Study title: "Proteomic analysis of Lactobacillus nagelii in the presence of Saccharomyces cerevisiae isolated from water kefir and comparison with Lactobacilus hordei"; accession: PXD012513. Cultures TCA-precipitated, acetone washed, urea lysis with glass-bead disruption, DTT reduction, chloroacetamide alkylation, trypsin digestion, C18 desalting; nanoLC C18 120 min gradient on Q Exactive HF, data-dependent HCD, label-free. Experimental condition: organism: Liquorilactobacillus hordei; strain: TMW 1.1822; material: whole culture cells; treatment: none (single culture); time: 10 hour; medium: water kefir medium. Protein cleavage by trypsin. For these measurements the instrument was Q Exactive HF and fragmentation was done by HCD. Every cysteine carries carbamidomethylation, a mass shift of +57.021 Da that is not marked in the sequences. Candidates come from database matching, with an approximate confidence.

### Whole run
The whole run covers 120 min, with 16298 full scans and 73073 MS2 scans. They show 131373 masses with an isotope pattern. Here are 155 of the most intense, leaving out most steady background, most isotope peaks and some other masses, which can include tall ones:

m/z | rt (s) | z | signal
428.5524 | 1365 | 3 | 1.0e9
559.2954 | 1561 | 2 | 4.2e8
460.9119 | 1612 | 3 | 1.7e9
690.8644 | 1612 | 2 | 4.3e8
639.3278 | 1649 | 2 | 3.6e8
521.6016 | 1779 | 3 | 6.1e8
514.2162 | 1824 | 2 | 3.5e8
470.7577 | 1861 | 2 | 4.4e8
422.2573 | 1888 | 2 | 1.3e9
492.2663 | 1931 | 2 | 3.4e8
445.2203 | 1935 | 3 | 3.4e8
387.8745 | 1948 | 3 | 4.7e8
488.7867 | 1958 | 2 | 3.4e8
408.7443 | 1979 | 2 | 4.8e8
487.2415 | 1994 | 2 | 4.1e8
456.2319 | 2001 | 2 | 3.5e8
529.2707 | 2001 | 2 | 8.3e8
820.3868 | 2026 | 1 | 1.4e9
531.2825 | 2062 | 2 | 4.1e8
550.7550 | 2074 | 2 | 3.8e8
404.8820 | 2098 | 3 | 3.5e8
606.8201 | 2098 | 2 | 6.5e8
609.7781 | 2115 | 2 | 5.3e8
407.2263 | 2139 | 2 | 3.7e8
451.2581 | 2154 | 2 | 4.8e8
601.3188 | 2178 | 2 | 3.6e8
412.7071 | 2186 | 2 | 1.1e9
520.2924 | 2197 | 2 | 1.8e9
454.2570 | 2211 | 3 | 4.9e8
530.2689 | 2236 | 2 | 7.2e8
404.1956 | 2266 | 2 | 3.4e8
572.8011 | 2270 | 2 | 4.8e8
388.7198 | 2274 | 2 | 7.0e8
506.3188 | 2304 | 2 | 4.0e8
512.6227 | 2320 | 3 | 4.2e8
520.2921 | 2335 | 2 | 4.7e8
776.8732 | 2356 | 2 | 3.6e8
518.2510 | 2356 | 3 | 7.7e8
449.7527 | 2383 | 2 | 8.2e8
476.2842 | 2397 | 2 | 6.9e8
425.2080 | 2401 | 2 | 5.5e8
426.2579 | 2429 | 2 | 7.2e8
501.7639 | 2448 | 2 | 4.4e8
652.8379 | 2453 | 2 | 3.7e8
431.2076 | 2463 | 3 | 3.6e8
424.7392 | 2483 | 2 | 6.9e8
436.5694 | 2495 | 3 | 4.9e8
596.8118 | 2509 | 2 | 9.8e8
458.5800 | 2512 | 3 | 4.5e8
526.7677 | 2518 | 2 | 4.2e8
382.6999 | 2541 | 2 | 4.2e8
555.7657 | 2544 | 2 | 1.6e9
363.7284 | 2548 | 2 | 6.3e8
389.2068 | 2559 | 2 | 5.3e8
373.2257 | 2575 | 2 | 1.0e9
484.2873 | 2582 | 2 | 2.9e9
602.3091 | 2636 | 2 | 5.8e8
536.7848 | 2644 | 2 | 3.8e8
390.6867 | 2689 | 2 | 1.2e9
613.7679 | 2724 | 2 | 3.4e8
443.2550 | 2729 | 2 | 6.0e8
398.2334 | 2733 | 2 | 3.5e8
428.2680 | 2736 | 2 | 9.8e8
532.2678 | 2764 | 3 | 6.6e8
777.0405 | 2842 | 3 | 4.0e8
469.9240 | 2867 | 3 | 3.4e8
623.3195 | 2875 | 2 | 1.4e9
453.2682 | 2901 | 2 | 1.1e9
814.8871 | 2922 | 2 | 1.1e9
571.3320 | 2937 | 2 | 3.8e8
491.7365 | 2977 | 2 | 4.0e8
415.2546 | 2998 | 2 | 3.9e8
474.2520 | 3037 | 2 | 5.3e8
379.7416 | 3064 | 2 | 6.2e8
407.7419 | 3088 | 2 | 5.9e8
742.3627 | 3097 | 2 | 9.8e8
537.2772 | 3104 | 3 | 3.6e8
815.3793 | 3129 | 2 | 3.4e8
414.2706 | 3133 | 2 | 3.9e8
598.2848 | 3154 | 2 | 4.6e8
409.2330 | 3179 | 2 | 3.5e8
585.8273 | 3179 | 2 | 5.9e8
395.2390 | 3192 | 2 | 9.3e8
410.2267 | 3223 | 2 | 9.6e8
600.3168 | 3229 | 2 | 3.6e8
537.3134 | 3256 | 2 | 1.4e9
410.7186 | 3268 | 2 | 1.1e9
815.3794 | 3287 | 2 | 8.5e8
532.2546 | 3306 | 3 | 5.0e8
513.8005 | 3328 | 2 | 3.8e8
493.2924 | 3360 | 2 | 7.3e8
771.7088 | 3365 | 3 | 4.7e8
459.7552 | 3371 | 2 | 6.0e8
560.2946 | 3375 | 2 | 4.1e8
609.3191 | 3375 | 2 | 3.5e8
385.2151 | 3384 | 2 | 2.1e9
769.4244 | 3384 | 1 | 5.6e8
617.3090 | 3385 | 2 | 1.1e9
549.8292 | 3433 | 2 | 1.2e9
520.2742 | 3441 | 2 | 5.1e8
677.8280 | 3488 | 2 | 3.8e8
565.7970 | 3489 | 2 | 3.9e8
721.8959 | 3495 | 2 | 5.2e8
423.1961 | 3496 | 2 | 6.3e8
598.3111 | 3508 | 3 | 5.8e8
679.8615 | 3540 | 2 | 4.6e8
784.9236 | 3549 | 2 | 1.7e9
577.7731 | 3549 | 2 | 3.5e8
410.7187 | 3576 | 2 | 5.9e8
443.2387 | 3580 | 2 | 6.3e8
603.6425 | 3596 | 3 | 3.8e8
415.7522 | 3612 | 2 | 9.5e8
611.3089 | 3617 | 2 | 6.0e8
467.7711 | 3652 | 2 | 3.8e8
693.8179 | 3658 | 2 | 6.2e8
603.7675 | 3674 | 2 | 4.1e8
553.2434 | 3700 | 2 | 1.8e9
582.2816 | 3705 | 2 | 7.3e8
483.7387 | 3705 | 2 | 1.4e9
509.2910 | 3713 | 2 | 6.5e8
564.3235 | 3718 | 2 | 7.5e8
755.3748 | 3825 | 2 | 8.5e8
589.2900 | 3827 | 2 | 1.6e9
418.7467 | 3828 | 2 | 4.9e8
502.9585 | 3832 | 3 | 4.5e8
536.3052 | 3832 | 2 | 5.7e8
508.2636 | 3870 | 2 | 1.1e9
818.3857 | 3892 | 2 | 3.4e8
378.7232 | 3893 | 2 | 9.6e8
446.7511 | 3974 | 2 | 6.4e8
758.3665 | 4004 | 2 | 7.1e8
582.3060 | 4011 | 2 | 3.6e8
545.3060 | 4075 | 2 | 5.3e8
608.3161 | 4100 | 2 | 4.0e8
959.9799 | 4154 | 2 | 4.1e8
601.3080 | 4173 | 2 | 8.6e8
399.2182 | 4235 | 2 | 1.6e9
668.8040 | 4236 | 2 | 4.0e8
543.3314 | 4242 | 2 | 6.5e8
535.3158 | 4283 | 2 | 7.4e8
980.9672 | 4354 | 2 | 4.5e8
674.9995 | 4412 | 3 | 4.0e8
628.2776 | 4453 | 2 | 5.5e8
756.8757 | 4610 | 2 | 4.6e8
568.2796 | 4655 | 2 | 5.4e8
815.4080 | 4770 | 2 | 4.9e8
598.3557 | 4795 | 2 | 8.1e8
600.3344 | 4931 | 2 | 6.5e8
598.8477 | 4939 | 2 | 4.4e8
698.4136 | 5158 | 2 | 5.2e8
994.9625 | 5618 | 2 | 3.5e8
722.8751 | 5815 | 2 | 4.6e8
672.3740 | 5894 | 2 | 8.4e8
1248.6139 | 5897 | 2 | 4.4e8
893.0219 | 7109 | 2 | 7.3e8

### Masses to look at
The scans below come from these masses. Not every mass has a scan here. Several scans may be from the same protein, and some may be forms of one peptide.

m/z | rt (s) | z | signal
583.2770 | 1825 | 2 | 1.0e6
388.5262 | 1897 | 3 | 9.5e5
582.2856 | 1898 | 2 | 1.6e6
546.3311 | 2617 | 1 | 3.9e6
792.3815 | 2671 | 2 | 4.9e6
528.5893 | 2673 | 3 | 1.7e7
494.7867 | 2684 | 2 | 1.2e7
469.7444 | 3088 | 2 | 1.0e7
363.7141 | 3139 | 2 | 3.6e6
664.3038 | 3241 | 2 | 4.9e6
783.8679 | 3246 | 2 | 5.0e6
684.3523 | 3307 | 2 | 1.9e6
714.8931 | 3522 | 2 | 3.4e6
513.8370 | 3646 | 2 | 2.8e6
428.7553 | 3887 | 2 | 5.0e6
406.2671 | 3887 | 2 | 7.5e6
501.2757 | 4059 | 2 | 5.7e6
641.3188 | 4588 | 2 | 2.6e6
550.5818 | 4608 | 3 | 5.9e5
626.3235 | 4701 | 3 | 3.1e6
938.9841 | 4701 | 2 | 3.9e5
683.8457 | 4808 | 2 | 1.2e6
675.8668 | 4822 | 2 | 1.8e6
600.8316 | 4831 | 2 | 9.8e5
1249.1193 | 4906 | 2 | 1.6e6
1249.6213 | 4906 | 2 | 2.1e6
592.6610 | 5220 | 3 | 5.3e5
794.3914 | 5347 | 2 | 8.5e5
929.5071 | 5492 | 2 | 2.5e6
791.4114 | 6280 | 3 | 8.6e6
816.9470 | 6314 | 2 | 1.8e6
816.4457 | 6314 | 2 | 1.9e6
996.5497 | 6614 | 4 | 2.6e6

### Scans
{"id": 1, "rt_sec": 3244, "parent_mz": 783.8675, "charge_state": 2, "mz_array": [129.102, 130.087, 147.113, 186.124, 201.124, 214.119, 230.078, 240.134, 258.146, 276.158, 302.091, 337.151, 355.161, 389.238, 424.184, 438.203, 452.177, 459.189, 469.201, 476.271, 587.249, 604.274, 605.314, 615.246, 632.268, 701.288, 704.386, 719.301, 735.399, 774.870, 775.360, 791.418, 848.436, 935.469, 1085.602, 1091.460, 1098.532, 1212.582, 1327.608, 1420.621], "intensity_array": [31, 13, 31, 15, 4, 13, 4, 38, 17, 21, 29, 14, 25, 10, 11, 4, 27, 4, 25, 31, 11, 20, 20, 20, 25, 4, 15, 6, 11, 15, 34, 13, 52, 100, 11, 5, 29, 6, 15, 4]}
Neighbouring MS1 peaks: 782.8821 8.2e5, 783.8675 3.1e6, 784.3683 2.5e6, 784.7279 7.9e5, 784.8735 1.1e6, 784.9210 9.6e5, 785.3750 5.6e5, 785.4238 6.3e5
Annotated peaks:
147.113: y1 +K
276.158: y2 +E
389.238: y3 +L
476.271: y4 +S
605.314: y5 +E
704.386: y6 +V
791.418: y7 +S
848.436: y8 +G
935.469: y9 +S
1098.532: y10 +Y
1212.582: y11 +N
1327.608: y12 +D
240.134: b2 +[Gln->pyro-Glu]-QK
355.161: b3 +D
469.201: b4 +N
632.268: b5 +Y
719.301: b6 +S
1091.460: b10
1420.621: b13 +SLE
129.102: y1-H2O
130.087: y1-NH3
258.146: y2-H2O
337.151: b3-H2O
452.177: b4-NH3
615.246: b5-NH3
701.288: b6-H2O
604.274: a5
774.870: prec-H2O++
775.360: prec-NH3++
201.124: internal SL
230.078: internal DN
Proposed peptide: [Gln->pyro-Glu]-QKDNYSGSVESLEK [firm]
Protein: Capsular polysaccharide biosynthesis protein CpsC (BSQ49_04375, A0A3Q8CSL6, Liquorilactobacillus hordei)

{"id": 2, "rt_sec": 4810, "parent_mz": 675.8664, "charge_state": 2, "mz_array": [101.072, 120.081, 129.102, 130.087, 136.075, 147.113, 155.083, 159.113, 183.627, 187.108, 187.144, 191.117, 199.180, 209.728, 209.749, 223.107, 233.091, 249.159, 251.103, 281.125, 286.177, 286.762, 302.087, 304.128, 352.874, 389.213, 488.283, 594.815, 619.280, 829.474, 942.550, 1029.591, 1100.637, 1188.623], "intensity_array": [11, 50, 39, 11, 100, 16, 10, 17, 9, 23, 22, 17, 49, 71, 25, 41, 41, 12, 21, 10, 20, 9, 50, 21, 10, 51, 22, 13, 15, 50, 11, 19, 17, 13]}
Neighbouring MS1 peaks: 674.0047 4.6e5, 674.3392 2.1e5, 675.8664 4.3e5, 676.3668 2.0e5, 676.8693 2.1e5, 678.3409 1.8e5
Annotated peaks:
147.113: y1 +K
389.213: y3 +NQ
488.283: y4 +V
829.474: y7 +DLL
942.550: y8 +I
1029.591: y9 +S
1100.637: y10 +A
251.103: b2 +YS
129.102: y1-H2O
130.087: y1-NH3
233.091: b2-H2O
304.128: b3-H2O
619.280: b6-H2O
223.107: a2
101.072: Imm-Q
136.075: Imm-Y
Proposed peptide: YSASIDLLVNQK [firm]
Protein: Capsular polysaccharide biosynthesis protein CpsC (BSQ49_04375, A0A3Q8CSL6, Liquorilactobacillus hordei)

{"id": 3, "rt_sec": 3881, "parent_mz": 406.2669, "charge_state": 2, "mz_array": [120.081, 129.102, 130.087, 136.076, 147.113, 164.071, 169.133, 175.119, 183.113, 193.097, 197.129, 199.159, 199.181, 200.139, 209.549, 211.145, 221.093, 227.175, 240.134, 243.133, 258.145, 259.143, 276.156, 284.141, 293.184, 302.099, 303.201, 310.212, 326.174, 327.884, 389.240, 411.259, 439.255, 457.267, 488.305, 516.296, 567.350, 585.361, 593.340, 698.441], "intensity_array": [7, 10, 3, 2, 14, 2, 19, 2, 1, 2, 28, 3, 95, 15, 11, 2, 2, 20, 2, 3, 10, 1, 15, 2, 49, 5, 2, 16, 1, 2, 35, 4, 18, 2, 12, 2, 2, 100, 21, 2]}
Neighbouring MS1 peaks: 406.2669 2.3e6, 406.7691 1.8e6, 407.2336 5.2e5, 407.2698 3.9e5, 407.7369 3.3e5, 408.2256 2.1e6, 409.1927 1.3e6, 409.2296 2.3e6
Annotated peaks:
147.113: y1 +K
276.156: y2 +E
389.240: y3 +I
488.305: y4 +V
585.361: y5 +P
293.184: y5++
698.441: y6 +L
227.175: b2 +LL
129.102: y1-H2O
130.087: y1-NH3
258.145: y2-H2O
567.350: y5-H2O
199.181: a2
169.133: internal PV-CO
197.129: internal PV
211.145: internal LP
243.133: internal IE
310.212: internal LPV
439.255: internal PVIE
Proposed peptide: LLPVIEK [firm]
Protein: Uncharacterized protein (BSQ49_11790, A0A3Q8CAN3, Liquorilactobacillus hordei)

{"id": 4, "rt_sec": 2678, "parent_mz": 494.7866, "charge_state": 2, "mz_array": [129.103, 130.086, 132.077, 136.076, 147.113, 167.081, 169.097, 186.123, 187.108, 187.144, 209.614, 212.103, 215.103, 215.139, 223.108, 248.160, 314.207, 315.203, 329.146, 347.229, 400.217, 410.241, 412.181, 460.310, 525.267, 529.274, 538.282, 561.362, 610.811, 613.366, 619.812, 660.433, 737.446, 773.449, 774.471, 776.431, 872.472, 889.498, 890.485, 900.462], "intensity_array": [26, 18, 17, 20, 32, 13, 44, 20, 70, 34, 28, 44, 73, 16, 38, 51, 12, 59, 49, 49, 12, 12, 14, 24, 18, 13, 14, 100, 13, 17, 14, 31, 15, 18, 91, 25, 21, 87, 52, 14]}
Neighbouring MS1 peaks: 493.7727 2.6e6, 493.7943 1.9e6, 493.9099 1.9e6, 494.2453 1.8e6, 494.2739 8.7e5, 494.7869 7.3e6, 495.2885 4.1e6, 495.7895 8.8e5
Annotated peaks:
147.113: y1 +K
248.160: y2 +T
347.229: y3 +V
460.310: y4 +I
561.362: y5 +T
660.433: y6 +V
774.471: y7 +N
889.498: y8 +D
215.103: b2 +VD
329.146: b3 +N
129.103: y1-H2O
130.086: y1-NH3
872.472: y8-NH3
187.108: a2
187.144: internal TI-CO
215.139: internal TI
314.207: internal VTI
Proposed peptide: VDNVTIVTK [firm]
Protein: Capsular polysaccharide biosynthesis protein CpsC (BSQ49_04375, A0A3Q8CSL6, Liquorilactobacillus hordei)

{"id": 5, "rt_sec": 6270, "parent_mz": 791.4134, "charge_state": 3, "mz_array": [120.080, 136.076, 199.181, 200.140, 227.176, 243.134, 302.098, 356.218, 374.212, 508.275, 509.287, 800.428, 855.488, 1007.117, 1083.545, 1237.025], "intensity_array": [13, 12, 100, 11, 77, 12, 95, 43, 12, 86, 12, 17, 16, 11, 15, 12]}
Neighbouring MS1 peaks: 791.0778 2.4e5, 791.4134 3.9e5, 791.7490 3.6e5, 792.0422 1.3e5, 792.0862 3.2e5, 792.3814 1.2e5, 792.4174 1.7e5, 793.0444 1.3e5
Annotated peaks:
508.275: y4
855.488: y7 +PIH
1083.545: y9 +NN
227.176: b2 +IL
356.218: b3 +E
199.181: a2
243.134: internal LE
120.080: Imm-F
136.076: Imm-Y
Proposed peptide: ILELAETEELFNNPIHPYTK via the M+1 peak [good]
Protein: Peptide ABC transporter ATP-binding protein (BSQ49_05410, A0A3Q8CK75, Liquorilactobacillus hordei)

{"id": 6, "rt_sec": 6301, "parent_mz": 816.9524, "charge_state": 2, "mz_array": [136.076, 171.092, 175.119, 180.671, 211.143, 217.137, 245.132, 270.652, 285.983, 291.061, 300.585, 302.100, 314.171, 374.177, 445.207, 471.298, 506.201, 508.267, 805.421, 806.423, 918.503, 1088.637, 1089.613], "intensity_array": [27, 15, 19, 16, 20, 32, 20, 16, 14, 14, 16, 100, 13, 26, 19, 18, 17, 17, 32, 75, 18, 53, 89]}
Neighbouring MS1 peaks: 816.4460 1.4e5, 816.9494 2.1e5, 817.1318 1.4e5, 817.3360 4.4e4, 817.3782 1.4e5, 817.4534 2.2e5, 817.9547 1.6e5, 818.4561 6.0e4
Annotated peaks:
175.119: y1 +R
805.421: y6
918.503: y7 +L
245.132: b2 +ML
374.177: b3 +E
445.207: b4 +A
217.137: a2
314.171: internal LEA
136.076: Imm-Y
806.423: y6 iso1
Proposed peptide: MLEAVGLLPEQLYR via the M+1 peak [good]
Protein: Peptide ABC transporter ATP-binding protein (BSQ49_05410, A0A3Q8CK75, Liquorilactobacillus hordei)

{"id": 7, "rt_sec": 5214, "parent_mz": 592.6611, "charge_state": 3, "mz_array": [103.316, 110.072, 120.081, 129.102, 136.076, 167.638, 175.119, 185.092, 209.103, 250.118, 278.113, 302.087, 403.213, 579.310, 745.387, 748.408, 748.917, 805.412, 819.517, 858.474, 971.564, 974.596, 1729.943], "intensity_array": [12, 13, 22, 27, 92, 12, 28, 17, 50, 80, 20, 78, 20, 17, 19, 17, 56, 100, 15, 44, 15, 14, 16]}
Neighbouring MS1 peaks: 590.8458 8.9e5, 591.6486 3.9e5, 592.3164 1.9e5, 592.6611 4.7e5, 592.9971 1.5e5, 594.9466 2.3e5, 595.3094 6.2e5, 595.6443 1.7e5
Annotated peaks:
175.119: y1 +R
805.412: y6
403.213: y6++
745.387: b7
858.474: b8 +L
971.564: b9 +L
136.076: Imm-Y
Proposed peptide: KM[Oxidation]LEAVGLLPEQLYR [good]
Protein: Peptide ABC transporter ATP-binding protein (BSQ49_05410, A0A3Q8CK75, Liquorilactobacillus hordei)

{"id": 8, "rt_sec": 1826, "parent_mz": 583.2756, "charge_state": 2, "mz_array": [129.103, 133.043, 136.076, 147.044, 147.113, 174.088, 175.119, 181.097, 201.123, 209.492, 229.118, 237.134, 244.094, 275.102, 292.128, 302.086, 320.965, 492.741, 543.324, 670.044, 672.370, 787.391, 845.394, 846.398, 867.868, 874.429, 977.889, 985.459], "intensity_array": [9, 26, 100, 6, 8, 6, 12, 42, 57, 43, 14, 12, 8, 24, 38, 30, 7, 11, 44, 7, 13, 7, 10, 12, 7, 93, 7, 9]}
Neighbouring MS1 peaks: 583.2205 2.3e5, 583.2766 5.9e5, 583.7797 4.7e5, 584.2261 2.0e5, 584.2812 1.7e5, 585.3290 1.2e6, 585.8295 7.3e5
Annotated peaks:
175.119: y1 +R
543.324: y5
672.370: y6 +E
787.391: y7 +D
874.429: y8 +S
292.128: b2 +YQ
985.459: y9-NH3
492.741: y9-H2O++
275.102: b2-NH3
201.123: internal TV
136.076: Imm-Y
Proposed peptide: YQSDEPATVR [good]
Protein: HTH lysR-type domain-containing protein (BSQ49_04115, A0A3Q8C977, Liquorilactobacillus hordei)

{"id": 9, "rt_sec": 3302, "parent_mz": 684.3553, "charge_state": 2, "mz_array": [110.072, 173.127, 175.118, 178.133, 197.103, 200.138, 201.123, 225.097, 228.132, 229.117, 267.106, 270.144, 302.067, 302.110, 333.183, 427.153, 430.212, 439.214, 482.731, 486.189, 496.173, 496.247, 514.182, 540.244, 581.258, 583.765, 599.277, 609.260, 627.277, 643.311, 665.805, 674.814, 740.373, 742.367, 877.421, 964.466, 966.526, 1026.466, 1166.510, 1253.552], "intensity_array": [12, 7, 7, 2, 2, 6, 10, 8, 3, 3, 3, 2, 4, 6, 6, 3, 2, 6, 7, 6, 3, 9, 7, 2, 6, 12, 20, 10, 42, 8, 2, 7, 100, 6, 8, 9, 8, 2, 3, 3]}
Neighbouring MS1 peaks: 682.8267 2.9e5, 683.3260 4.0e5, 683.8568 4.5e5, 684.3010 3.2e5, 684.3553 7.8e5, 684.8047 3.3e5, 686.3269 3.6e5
Annotated peaks: nothing assigned
Proposed peptide: none found

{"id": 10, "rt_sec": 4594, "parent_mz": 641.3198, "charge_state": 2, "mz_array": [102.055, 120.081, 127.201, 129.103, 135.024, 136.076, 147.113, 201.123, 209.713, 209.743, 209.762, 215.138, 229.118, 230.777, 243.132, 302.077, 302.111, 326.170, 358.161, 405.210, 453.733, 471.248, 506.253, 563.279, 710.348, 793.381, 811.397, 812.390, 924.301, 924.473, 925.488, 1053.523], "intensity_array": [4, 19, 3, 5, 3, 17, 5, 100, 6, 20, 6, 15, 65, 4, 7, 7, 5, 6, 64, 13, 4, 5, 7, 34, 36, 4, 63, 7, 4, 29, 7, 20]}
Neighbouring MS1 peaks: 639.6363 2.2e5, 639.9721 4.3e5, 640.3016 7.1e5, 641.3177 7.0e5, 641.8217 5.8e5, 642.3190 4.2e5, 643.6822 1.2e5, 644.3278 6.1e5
Annotated peaks:
147.113: y1 +K
405.210: y4 +GNS
506.253: y5 +T
563.279: y6 +G
710.348: y7 +F
811.397: y8 +T
924.473: y9 +I
1053.523: y10 +E
229.118: b2 +DL
358.161: b3 +E
471.248: b4 +I
129.103: y1-H2O
793.381: y8-H2O
453.733: y9-H2O++
201.123: a2
215.138: internal IT
243.132: internal LE
102.055: Imm-E
120.081: Imm-F
Proposed peptide: DLEITFGTGNSK [firm]
Protein: Peptide ABC transporter ATP-binding protein (BSQ49_05410, A0A3Q8CK75, Liquorilactobacillus hordei)

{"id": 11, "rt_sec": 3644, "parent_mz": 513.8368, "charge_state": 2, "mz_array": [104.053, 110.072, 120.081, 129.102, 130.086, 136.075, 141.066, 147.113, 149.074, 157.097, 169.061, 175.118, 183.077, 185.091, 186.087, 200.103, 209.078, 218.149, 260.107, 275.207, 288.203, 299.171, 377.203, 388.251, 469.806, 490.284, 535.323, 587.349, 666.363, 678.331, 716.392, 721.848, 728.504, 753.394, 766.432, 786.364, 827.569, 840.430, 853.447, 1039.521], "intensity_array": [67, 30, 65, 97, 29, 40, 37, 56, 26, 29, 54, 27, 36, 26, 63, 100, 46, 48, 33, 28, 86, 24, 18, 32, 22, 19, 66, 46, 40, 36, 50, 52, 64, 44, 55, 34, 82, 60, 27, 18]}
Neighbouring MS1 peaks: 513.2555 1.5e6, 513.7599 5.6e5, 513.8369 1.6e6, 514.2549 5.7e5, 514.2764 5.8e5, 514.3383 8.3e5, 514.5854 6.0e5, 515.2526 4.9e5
Annotated peaks:
147.113: y1 +K
275.207: y2 +K
728.504: y6
827.569: y7 +V
200.103: b2 +AQ
299.171: b3 +V
129.102: y1-H2O
130.086: y1-NH3
469.806: y8-NH3++
183.077: b2-NH3
Proposed peptide: AQVLNLLKK [fair]
Protein: Peptide ABC transporter ATP-binding protein (BSQ49_05410, A0A3Q8CK75, Liquorilactobacillus hordei), if the peptide is right

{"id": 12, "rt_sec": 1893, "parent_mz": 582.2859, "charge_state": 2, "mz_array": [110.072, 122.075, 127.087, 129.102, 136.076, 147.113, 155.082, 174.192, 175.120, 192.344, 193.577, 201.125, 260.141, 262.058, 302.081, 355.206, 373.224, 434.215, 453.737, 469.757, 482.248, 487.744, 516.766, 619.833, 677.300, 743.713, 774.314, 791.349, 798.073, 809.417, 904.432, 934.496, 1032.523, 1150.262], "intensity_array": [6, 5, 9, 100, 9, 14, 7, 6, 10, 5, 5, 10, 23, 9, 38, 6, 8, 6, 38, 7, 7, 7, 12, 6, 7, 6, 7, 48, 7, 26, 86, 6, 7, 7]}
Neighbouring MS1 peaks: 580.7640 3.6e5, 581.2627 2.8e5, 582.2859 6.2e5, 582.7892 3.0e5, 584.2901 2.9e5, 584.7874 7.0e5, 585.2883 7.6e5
Annotated peaks:
175.120: y1 +R
434.215: y3 +CV
677.300: y5 +NE
791.349: y6 +N
904.432: y7 +L
1032.523: y8 +K
516.766: y8++
260.141: b2 +MK
373.224: b3 +L
774.314: y6-NH3
Proposed peptide: MKLNNECVR [firm]
Protein: DUF2513 domain-containing protein (BSQ49_04920, A0A3S6QTF9, Liquorilactobacillus hordei)

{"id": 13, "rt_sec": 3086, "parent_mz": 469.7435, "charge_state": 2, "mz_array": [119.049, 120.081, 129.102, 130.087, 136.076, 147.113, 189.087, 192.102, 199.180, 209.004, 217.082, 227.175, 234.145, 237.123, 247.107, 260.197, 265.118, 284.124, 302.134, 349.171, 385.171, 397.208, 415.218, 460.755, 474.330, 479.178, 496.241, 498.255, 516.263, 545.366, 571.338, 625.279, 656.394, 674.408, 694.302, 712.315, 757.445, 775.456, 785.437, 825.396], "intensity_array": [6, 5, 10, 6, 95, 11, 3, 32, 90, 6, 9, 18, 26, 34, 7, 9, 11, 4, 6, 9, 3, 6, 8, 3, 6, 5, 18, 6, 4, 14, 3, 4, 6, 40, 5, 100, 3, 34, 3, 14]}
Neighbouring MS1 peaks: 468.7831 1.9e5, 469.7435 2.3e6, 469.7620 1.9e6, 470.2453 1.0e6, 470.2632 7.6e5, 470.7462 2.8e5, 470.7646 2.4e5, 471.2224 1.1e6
Annotated peaks:
147.113: y1 +K
234.145: y2 +S
349.171: y3 +D
496.241: y4 +F
625.279: y5 +E
712.315: y6 +S
825.396: y7 +I
227.175: b2 +LI
129.102: y1-H2O
130.087: y1-NH3
694.302: y6-H2O
199.180: a2
189.087: internal SE-CO
217.082: internal SE
479.178: internal SEFD
120.081: Imm-F
Proposed peptide: LISEFDSK [firm]
Protein: Uncharacterized protein (BSQ49_11790, A0A3Q8CAN3, Liquorilactobacillus hordei)
Further peaks fit a co-eluting peptide: YTEATLIK (2+), giving y2 260.197, b2 265.118, y4 474.330, y5 545.366, y6 674.408, y7 775.456

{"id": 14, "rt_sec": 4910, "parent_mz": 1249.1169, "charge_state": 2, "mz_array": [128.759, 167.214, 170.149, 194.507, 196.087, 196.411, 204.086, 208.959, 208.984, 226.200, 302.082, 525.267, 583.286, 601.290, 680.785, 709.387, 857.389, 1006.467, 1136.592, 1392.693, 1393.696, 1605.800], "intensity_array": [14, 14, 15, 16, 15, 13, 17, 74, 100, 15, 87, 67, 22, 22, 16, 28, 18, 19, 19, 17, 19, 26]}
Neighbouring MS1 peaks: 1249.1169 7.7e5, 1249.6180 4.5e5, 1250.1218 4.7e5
Annotated peaks:
525.267: y4
709.387: y6 +AI
1136.592: y10
1392.693: y12 +QQ
1605.800: y14 +NV
601.290: b6
1006.467: b9 +QYN
583.286: b6-H2O
1393.696: y12 iso1
Proposed peptide: ASNQSLQYNVQQADLQAINTYK [good]
Protein: Capsular polysaccharide biosynthesis protein CpsC (BSQ49_04375, A0A3Q8CSL6, Liquorilactobacillus hordei)

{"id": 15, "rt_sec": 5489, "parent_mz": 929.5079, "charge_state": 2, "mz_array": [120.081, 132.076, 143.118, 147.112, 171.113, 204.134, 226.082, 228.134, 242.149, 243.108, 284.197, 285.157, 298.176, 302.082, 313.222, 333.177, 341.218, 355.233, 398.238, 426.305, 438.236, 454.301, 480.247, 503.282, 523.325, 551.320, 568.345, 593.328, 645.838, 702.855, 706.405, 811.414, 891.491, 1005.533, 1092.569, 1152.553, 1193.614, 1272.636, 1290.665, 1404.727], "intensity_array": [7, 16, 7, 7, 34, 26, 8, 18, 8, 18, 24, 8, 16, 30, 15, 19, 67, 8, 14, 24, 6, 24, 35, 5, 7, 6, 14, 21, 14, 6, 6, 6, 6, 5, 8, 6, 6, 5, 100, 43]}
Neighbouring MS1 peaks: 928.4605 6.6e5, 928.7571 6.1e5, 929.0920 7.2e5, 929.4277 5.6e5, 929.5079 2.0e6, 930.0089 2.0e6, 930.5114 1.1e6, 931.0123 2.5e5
Annotated peaks:
147.112: y1 +K
204.134: y2 +G
333.177: y3 +E
480.247: y4 +F
593.328: y5 +I
706.405: y6 +I
891.491: y8 +GQ
1005.533: y9 +N
1092.569: y10 +S
1193.614: y11 +T
1290.665: y12 +P
645.838: y12++
702.855: y13++ +N
171.113: b2 +AV
284.197: b3 +L
341.218: b4 +G
454.301: b5 +I
568.345: b6 +N
551.320: b6-NH3
143.118: a2
313.222: a4
426.305: a5
228.134: internal IN
242.149: internal QI
285.157: internal GIN
355.233: internal QII
398.238: internal LGIN
503.282: internal IIFE
120.081: Imm-F
Proposed peptide: AVLGINPTSNGQIIFEGK [firm]
Protein: Peptide ABC transporter ATP-binding protein (BSQ49_05410, A0A3Q8CK75, Liquorilactobacillus hordei)

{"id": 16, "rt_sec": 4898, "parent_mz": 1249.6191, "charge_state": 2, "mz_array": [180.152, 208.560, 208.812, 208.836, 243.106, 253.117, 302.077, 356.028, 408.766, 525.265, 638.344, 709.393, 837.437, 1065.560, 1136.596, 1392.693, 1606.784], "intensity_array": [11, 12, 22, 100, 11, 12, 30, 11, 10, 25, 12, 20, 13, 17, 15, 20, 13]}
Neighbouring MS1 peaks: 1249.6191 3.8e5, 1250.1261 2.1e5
Annotated peaks:
525.265: y4
638.344: y5 +I
709.393: y6 +A
837.437: y7 +Q
1065.560: y9 +DL
1136.596: y10 +A
1392.693: y12 +QQ
Proposed peptide: ASNQSLQYNVQQADLQAINTYK via the M+1 peak [fair] / ASNQSLQYN[Deamidated]VQQADLQAINTYK [speculative]
The 1 Da shift has two readings: isotope or deamidation.
Protein: Capsular polysaccharide biosynthesis protein CpsC (BSQ49_04375, A0A3Q8CSL6, Liquorilactobacillus hordei)

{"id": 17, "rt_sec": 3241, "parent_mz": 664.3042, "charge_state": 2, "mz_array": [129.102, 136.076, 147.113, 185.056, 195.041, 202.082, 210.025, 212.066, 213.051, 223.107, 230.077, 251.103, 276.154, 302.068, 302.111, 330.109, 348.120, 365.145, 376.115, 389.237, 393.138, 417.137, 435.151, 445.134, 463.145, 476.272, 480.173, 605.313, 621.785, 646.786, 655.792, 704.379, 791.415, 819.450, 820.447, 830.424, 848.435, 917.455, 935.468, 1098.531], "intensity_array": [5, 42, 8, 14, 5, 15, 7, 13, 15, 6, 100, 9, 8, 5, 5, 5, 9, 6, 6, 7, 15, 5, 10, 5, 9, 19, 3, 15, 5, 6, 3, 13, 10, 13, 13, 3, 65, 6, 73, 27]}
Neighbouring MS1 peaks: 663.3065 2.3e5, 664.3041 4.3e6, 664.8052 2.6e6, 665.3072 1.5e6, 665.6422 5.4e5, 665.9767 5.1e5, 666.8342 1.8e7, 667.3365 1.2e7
Relative to scan 1, this peptide measures about 239.13 Da lighter. The peaks in common include that scan's y3, y4, y5, y6, y7, y8, y9 and y10. Moved by the same mass: that scan's b4 to 230.077 (b2 here), b5 to 393.138 (b3 here), b6 to 480.173 (b4 here).
Annotated peaks:
147.113: y1 +K
276.154: y2 +E
389.237: y3 +L
476.272: y4 +S
605.313: y5 +E
704.379: y6 +V
791.415: y7 +S
848.435: y8 +G
935.468: y9 +S
1098.531: y10 +Y
230.077: b2 +DN
393.138: b3 +Y
480.173: b4 +S
129.102: y1-H2O
830.424: y8-H2O
917.455: y9-H2O
212.066: b2-H2O
213.051: b2-NH3
376.115: b3-NH3
463.145: b4-NH3
202.082: a2
365.145: a3
655.792: prec-NH3++
223.107: internal YS-CO
251.103: internal YS
136.076: Imm-Y
Proposed peptide: DNYSGSVESLEK [firm]
Protein: Capsular polysaccharide biosynthesis protein CpsC (BSQ49_04375, A0A3Q8CSL6, Liquorilactobacillus hordei)

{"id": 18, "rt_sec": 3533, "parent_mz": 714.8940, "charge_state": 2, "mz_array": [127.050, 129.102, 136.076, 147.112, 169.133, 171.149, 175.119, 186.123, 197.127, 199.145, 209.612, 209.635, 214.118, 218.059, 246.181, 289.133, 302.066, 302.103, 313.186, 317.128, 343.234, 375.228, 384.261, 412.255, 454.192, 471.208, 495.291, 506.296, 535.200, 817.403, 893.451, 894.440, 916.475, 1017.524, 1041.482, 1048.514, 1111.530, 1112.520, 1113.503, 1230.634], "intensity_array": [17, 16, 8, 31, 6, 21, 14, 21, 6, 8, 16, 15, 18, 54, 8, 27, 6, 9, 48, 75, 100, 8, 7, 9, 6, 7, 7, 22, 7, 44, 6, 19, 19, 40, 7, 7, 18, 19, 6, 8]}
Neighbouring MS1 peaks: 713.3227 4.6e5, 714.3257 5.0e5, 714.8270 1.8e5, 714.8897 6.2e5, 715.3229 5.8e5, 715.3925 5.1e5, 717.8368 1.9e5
Annotated peaks:
147.112: y1 +K
375.228: y3 +VE
817.403: y8
916.475: y9 +V
1017.524: y10 +T
1230.634: y12 +NV
199.145: b2 +VV
313.186: b3 +N
412.255: b4 +V
129.102: y1-H2O
495.291: b5-H2O
171.149: a2
384.261: a4
214.118: internal VGG
Proposed peptide: VVNVTVGGNVDVEK [good]
Protein: Capsular polysaccharide biosynthesis protein CpsC (BSQ49_04375, A0A3Q8CSL6, Liquorilactobacillus hordei)

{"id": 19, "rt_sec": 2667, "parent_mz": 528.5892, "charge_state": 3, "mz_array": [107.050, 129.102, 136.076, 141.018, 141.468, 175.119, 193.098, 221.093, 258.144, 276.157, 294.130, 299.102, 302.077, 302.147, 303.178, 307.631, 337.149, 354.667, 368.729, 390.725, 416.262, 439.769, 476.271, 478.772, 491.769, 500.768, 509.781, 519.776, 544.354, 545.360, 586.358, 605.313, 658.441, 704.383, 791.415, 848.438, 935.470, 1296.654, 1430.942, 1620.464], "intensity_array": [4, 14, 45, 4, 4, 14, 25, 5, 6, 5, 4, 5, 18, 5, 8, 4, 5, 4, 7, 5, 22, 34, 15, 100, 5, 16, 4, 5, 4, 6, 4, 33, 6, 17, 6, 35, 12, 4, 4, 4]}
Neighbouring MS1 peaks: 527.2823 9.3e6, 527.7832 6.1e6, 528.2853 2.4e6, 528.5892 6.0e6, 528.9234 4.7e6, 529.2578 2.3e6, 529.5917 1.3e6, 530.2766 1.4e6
Relative to scan 1, this peptide measures about 17.03 Da heavier. Shared peaks include scan 1's y2, y4, y5, y6, y7, y8 and y9.
Annotated peaks:
276.157: y2 +EK
476.271: y4 +SL
605.313: y5 +E
704.383: y6 +V
791.415: y7 +S
848.438: y8 +G
935.470: y9 +S
129.102: y1-H2O
258.144: y2-H2O
136.076: Imm-Y
Proposed peptide: QKDNYSGSVESLEK [firm]
Protein: Capsular polysaccharide biosynthesis protein CpsC (BSQ49_04375, A0A3Q8CSL6, Liquorilactobacillus hordei)

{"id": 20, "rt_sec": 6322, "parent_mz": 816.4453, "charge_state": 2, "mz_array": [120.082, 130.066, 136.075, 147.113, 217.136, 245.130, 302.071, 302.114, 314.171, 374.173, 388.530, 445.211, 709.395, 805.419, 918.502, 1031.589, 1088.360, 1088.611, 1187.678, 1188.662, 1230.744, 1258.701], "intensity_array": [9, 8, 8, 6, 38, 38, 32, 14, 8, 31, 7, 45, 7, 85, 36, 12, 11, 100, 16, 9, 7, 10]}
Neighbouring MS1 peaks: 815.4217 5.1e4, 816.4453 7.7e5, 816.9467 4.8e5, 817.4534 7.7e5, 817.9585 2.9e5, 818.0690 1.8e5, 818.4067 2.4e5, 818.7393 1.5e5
Annotated peaks:
805.419: y6
918.502: y7 +L
1031.589: y8 +L
1088.611: y9 +G
1187.678: y10 +V
1258.701: y11 +A
245.130: b2 +ML
374.173: b3 +E
445.211: b4 +A
217.136: a2
314.171: internal LEA
136.075: Imm-Y
Proposed peptide: MLEAVGLLPEQLYR [firm]
Protein: Peptide ABC transporter ATP-binding protein (BSQ49_05410, A0A3Q8CK75, Liquorilactobacillus hordei)

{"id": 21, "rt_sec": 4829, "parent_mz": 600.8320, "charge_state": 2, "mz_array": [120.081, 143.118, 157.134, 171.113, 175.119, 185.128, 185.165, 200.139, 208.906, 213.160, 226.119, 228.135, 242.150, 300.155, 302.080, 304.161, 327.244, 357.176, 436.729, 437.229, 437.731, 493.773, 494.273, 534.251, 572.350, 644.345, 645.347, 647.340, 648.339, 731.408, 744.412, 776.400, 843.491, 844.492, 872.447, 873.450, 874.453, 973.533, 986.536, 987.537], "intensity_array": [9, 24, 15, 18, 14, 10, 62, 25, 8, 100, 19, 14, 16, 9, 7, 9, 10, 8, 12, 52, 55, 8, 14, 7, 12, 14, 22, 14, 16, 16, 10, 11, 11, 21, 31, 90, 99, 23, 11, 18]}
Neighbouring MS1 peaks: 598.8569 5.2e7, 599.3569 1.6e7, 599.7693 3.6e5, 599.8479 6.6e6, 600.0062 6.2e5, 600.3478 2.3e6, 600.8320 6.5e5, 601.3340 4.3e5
Annotated peaks:
175.119: y1 +R
304.161: y2 +E
645.347: y5 +EVL
844.492: y7 +AK
973.533: y8 +E
228.135: b2 +IN
357.176: b3 +E
200.139: a2
Proposed peptide: INEAKEVLER [good]
Protein: Mitochondrial DnaJ homolog 2 (MDJ2, P42834, Saccharomyces cerevisiae)

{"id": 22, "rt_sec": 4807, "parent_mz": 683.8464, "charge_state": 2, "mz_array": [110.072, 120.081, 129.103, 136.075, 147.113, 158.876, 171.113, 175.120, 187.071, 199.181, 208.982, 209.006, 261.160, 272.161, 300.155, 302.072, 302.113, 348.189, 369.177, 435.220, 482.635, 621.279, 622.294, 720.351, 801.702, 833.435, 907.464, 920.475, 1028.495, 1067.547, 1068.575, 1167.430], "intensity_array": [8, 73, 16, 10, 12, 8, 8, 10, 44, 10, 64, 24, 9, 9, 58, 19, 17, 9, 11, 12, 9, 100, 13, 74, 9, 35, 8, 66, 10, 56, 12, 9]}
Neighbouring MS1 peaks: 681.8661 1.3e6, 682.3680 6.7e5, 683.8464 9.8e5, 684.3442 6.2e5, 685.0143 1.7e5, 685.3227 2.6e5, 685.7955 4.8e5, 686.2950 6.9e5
Annotated peaks:
147.113: y1 +K
348.189: y4 +GSG
435.220: y5 +S
621.279: y7 +GE
720.351: y8 +V
833.435: y9 +L
920.475: y10 +S
1067.547: y11 +F
187.071: b2 +GE
300.155: b3 +I
129.103: y1-H2O
272.161: a3
261.160: internal IF
120.081: Imm-F
Proposed peptide: GEIFSLVGESGSGK [firm]
Protein: Peptide ABC transporter ATP-binding protein (BSQ49_05410, A0A3Q8CK75, Liquorilactobacillus hordei)

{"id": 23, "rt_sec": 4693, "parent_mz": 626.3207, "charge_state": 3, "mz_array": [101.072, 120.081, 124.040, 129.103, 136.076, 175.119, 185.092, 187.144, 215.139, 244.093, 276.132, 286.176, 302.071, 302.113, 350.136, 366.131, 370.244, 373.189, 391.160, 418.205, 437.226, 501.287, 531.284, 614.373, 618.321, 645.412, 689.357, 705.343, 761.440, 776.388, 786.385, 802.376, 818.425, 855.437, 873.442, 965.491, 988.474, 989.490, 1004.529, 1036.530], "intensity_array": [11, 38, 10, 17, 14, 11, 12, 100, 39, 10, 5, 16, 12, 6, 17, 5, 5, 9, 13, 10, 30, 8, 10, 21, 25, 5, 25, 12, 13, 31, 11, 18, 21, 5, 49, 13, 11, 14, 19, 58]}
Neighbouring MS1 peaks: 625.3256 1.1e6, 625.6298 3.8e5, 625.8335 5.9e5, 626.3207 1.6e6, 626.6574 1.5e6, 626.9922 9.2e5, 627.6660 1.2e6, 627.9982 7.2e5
Annotated peaks:
175.119: y1 +R
418.205: y3 +NE
531.284: y4 +L
618.321: y5 +S
689.357: y6 +A
776.388: y7 +S
873.442: y8 +P
437.226: y8++
988.474: y9 +D
370.244: b3 +KIQ
501.287: b4 +M
614.373: b5 +I
761.440: b6 +F
1004.529: b8 +QD
855.437: y8-H2O
185.092: internal PS
244.093: internal QD
276.132: internal FQ
373.189: internal IQM
391.160: internal FQD
101.072: Imm-Q
120.081: Imm-F
Proposed peptide: KIQMIFQDPSASLNER [good]
Protein: Peptide ABC transporter ATP-binding protein (BSQ49_05410, A0A3Q8CK75, Liquorilactobacillus hordei)
Further peaks fit a co-eluting peptide: TIAFLDNTVEK (2+), giving b2 215.139, b3 286.176, y6 705.343, y7 818.425, y8 965.491, y9 1036.530

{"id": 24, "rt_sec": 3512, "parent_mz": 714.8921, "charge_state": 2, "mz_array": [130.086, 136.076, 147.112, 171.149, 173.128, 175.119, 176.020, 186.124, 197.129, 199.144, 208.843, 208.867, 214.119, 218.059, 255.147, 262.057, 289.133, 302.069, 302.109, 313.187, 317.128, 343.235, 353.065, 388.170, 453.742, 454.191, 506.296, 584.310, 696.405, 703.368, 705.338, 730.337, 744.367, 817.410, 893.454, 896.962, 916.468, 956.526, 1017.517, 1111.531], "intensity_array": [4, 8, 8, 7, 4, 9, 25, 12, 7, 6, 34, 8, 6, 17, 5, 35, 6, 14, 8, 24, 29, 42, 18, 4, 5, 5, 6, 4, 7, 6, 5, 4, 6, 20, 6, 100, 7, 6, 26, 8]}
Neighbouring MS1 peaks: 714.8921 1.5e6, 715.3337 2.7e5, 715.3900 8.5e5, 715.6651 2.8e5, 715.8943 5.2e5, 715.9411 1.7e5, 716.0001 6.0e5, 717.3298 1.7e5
The same precursor as scan 18 and at about the same time. Recurring here: scan 18's b2, b3, y1, y8, y9 and y10.
Annotated peaks:
147.112: y1 +K
703.368: y6
817.410: y8 +GG
916.468: y9 +V
1017.517: y10 +T
199.144: b2 +VV
313.187: b3 +N
130.086: y1-NH3
171.149: a2
Proposed peptide: VVNVTVGGNVDVEK [good]
Protein: Capsular polysaccharide biosynthesis protein CpsC (BSQ49_04375, A0A3Q8CSL6, Liquorilactobacillus hordei)

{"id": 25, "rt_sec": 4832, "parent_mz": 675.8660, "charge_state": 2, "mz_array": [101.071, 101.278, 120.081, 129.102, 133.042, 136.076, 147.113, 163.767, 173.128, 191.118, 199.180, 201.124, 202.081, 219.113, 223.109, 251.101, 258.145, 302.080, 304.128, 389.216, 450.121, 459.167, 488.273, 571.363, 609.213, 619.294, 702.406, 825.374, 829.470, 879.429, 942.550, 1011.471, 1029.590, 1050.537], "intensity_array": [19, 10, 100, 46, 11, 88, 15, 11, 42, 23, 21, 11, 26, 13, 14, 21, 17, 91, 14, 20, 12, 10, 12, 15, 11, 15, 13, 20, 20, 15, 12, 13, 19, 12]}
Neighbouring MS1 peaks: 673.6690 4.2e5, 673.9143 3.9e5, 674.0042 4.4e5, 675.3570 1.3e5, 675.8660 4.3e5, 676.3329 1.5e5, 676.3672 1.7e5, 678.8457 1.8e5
The same precursor as scan 2 and at about the same time. Shared peaks include that scan's b2, y1, y3, y4, y7, y8 and y9.
Annotated peaks:
147.113: y1 +K
389.216: y3 +NQ
488.273: y4 +V
829.470: y7 +DLL
942.550: y8 +I
1029.590: y9 +S
251.101: b2 +YS
129.102: y1-H2O
258.145: y2-NH3
304.128: b3-H2O
223.109: a2
101.071: Imm-Q
136.076: Imm-Y
Proposed peptide: YSASIDLLVNQK [firm]
Protein: Capsular polysaccharide biosynthesis protein CpsC (BSQ49_04375, A0A3Q8CSL6, Liquorilactobacillus hordei)

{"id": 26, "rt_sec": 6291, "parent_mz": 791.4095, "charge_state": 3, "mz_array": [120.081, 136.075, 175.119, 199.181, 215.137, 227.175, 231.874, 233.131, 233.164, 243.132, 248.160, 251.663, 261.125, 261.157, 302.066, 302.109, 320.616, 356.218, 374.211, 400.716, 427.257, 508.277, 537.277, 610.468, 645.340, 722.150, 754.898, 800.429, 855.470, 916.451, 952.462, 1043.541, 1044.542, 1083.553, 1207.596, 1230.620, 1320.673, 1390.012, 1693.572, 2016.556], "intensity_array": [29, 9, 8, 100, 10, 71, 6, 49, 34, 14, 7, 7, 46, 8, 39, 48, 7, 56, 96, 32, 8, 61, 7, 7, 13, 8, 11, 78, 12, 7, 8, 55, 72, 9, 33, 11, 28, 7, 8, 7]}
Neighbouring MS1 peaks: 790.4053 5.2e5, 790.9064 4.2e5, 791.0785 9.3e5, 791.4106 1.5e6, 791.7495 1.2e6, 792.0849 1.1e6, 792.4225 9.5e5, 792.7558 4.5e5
Annotated peaks:
248.160: y2 +TK
508.277: y4 +PY
645.340: y5 +H
855.470: y7 +PI
1083.553: y9 +NN
1230.620: y10 +F
916.451: y15++
227.175: b2 +IL
356.218: b3 +E
199.181: a2
427.257: internal LELA
120.081: Imm-F
136.075: Imm-Y
Proposed peptide: ILELAETEELFNNPIHPYTK via the M+1 peak [good]
Protein: Peptide ABC transporter ATP-binding protein (BSQ49_05410, A0A3Q8CK75, Liquorilactobacillus hordei)

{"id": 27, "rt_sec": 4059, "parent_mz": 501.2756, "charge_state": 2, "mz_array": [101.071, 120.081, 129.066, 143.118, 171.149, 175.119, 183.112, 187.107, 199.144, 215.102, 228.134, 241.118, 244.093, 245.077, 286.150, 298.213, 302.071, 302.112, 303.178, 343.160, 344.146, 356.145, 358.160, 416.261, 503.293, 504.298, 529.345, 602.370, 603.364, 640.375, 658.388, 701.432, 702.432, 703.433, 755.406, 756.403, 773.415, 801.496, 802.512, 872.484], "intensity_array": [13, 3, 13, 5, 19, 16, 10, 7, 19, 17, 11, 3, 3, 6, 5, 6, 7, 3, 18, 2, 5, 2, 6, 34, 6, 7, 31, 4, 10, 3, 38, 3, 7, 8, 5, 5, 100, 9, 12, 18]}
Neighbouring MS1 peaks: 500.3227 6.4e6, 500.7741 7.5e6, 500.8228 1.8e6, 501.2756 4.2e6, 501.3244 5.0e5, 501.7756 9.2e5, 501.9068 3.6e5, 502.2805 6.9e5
Annotated peaks:
175.119: y1 +R
303.178: y2 +Q
416.261: y3 +L
529.345: y4 +L
658.388: y5 +E
773.415: y6 +D
872.484: y7 +V
129.066: b2 +GA
228.134: b3 +V
343.160: b4 +D
286.150: y2-NH3
640.375: y5-H2O
755.406: y6-H2O
101.071: a2
187.107: internal VD-CO
215.102: internal VD
245.077: internal DE
344.146: internal VDE
358.160: internal DEL
756.403: y6-H2O iso1
Proposed peptide: GAVDELLQR via the M+1 peak [good]

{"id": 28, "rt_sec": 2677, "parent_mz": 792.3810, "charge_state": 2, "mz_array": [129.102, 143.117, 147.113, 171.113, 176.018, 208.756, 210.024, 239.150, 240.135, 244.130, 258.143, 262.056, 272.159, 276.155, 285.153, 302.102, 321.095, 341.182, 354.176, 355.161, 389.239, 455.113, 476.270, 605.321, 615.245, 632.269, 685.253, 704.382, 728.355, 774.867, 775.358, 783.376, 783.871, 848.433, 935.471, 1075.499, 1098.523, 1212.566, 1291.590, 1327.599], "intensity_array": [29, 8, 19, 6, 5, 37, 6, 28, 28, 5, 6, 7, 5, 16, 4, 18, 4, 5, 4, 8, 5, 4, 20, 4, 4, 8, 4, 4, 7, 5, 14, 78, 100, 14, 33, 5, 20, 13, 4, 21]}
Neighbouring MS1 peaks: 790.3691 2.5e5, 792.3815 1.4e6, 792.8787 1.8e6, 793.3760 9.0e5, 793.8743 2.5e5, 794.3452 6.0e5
The same neutral mass as scan 19, at another charge and at about the same time. Recurring here: scan 19's y2, y4, y5, y6, y8 and y9.
Annotated peaks:
147.113: y1 +K
276.155: y2 +E
389.239: y3 +L
476.270: y4 +S
605.321: y5 +E
704.382: y6 +V
848.433: y8 +GS
935.471: y9 +S
1098.523: y10 +Y
1212.566: y11 +N
1327.599: y12 +D
728.355: y13++ +K
129.102: y1-H2O
258.143: y2-H2O
239.150: b2-H2O
240.135: b2-NH3
354.176: b3-H2O
355.161: b3-NH3
632.269: b5-NH3
1291.590: b12-NH3
783.376: prec-H2O++
783.871: prec-NH3++
244.130: internal KD
Proposed peptide: QKDNYSGSVESLEK [firm]
Protein: Capsular polysaccharide biosynthesis protein CpsC (BSQ49_04375, A0A3Q8CSL6, Liquorilactobacillus hordei)

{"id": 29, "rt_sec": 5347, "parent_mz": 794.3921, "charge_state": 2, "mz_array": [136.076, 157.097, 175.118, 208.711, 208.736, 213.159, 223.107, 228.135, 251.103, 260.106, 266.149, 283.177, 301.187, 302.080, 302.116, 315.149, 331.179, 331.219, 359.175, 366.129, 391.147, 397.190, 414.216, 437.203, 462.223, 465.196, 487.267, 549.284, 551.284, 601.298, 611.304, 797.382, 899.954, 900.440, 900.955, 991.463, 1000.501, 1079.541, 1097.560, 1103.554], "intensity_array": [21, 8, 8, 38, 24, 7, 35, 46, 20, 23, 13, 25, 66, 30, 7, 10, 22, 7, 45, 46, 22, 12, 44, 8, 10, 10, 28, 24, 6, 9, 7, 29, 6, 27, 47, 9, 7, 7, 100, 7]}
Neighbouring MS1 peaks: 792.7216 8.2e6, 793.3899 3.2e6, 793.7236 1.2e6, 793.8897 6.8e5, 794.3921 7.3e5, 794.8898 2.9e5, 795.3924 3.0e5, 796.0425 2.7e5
Annotated peaks: nothing assigned
Proposed peptide: no peptide assigned

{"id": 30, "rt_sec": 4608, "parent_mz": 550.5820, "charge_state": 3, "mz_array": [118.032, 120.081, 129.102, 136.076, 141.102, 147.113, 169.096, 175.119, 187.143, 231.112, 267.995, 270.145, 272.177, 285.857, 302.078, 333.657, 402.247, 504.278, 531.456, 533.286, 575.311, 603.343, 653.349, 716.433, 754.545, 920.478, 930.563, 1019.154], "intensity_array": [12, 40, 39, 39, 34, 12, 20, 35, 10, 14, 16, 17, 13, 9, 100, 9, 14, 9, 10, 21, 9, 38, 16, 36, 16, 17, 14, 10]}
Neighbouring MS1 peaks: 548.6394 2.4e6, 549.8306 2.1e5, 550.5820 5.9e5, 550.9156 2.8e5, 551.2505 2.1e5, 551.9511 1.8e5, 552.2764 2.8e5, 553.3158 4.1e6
Annotated peaks: nothing assigned
Proposed peptide: not identified

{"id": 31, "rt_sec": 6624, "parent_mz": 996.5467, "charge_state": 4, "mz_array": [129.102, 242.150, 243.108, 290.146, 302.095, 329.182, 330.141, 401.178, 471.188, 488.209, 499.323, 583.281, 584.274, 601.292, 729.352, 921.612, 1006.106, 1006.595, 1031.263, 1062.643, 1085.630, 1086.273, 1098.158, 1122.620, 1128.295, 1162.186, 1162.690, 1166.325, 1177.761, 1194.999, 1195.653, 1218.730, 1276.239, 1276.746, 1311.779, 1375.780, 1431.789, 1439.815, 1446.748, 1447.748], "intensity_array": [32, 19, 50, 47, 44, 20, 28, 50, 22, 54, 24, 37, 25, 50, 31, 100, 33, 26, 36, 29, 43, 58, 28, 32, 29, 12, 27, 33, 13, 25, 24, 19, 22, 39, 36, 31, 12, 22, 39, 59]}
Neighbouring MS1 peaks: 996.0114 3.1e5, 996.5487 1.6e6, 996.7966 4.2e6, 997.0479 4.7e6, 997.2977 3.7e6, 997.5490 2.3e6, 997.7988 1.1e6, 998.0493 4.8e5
Annotated peaks:
499.323: y5
921.612: y9
1177.761: y11 +QK
1006.106: y18++
1062.643: y19++ +I
1098.158: y20++ +A
1162.186: y21++ +Q
1218.730: y22++ +L
1276.239: y23++ +D
1311.779: y24++ +A
1375.780: y25++ +Q
1439.815: y26++ +Q
1031.263: y28+++ +NV
1128.295: y30+++ +QY
1194.999: y32+++ +SL
401.178: b4
488.209: b5 +S
601.292: b6 +L
729.352: b7 +Q
129.102: y1-H2O
471.188: b5-NH3
583.281: b6-H2O
584.274: b6-NH3
242.150: internal LQ
243.108: internal NQ
329.182: internal QSL
330.141: internal SNQ
1162.690: y21++ iso1
1276.746: y23++ iso1
Proposed peptide: ASNQSLQYNVQQADLQAINTYKDVIQKPVILGPVVK [good]
Protein: Capsular polysaccharide biosynthesis protein CpsC (BSQ49_04375, A0A3Q8CSL6, Liquorilactobacillus hordei)

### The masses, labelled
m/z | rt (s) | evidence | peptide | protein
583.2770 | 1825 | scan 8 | YQSDEPATVR | HTH lysR-type domain-containing protein (A0A3Q8C977)
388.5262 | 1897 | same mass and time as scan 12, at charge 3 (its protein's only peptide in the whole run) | MKLNNECVR | DUF2513 domain-containing protein (A0A3S6QTF9) (rests on one peptide)
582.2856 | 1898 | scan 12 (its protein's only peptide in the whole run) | MKLNNECVR | DUF2513 domain-containing protein (A0A3S6QTF9) (rests on one peptide)
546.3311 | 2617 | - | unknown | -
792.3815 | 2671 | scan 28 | QKDNYSGSVESLEK | Capsular polysaccharide biosynthesis protein CpsC (A0A3Q8CSL6)
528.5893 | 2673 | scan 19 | QKDNYSGSVESLEK | Capsular polysaccharide biosynthesis protein CpsC (A0A3Q8CSL6)
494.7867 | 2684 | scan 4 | VDNVTIVTK | Capsular polysaccharide biosynthesis protein CpsC (A0A3Q8CSL6)
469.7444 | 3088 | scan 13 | LISEFDSK | Uncharacterized protein (A0A3Q8CAN3)
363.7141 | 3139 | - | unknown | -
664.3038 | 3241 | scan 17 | DNYSGSVESLEK | Capsular polysaccharide biosynthesis protein CpsC (A0A3Q8CSL6)
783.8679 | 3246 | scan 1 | [Gln->pyro-Glu]-QKDNYSGSVESLEK | Capsular polysaccharide biosynthesis protein CpsC (A0A3Q8CSL6)
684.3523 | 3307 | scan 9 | unknown | -
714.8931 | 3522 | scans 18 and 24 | VVNVTVGGNVDVEK | Capsular polysaccharide biosynthesis protein CpsC (A0A3Q8CSL6)
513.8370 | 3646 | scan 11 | AQVLNLLKK (uncertain) | Peptide ABC transporter ATP-binding protein (A0A3Q8CK75), if the peptide is right
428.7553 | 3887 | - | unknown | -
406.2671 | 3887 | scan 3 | LLPVIEK | Uncharacterized protein (A0A3Q8CAN3)
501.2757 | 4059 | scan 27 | GAVDELLQR via the M+1 peak | -
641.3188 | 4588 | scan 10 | DLEITFGTGNSK | Peptide ABC transporter ATP-binding protein (A0A3Q8CK75)
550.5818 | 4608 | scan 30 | unknown | -
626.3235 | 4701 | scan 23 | KIQMIFQDPSASLNER | Peptide ABC transporter ATP-binding protein (A0A3Q8CK75)
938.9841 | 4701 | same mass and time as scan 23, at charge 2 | KIQMIFQDPSASLNER | Peptide ABC transporter ATP-binding protein (A0A3Q8CK75)
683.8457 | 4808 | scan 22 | GEIFSLVGESGSGK | Peptide ABC transporter ATP-binding protein (A0A3Q8CK75)
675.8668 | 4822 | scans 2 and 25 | YSASIDLLVNQK | Capsular polysaccharide biosynthesis protein CpsC (A0A3Q8CSL6)
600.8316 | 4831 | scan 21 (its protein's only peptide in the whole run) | INEAKEVLER | MDJ2 (rests on one peptide)
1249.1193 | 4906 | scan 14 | ASNQSLQYNVQQADLQAINTYK | Capsular polysaccharide biosynthesis protein CpsC (A0A3Q8CSL6)
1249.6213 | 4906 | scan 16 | ASNQSLQYNVQQADLQAINTYK via the M+1 peak (uncertain) | Capsular polysaccharide biosynthesis protein CpsC (A0A3Q8CSL6)
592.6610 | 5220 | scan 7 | KM[Oxidation]LEAVGLLPEQLYR | Peptide ABC transporter ATP-binding protein (A0A3Q8CK75)
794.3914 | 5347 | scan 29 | unknown | -
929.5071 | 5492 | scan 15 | AVLGINPTSNGQIIFEGK | Peptide ABC transporter ATP-binding protein (A0A3Q8CK75)
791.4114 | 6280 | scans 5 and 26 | ILELAETEELFNNPIHPYTK via the M+1 peak | Peptide ABC transporter ATP-binding protein (A0A3Q8CK75)
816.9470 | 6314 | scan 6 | MLEAVGLLPEQLYR via the M+1 peak | Peptide ABC transporter ATP-binding protein (A0A3Q8CK75)
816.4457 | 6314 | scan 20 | MLEAVGLLPEQLYR | Peptide ABC transporter ATP-binding protein (A0A3Q8CK75)
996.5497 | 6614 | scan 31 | ASNQSLQYNVQQADLQAINTYKDVIQKPVILGPVVK | Capsular polysaccharide biosynthesis protein CpsC (A0A3Q8CSL6)

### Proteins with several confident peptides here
- Scans 1, 2, 4, 14, 16, 17, 18, 19, 24, 25, 28 and 31: 7 peptides of Capsular polysaccharide biosynthesis protein CpsC (BSQ49_04375, A0A3Q8CSL6, Liquorilactobacillus hordei). These scans cover residues 50-97, 101-114, 160-168 and 238-251 of its 257 residues.
- Scans 3 and 13: 2 peptides of Uncharacterized protein (BSQ49_11790, A0A3Q8CAN3, Liquorilactobacillus hordei). These scans cover residues 146-160 of its 188 residues.
- Scans 5, 6, 7, 10, 15, 20, 22, 23 and 26: 7 peptides of Peptide ABC transporter ATP-binding protein (BSQ49_05410, A0A3Q8CK75, Liquorilactobacillus hordei). These scans cover residues 14-25, 39-52, 58-75, 92-107, 136-150 and 233-252 of its 312 residues. Scan 11 may belong here too.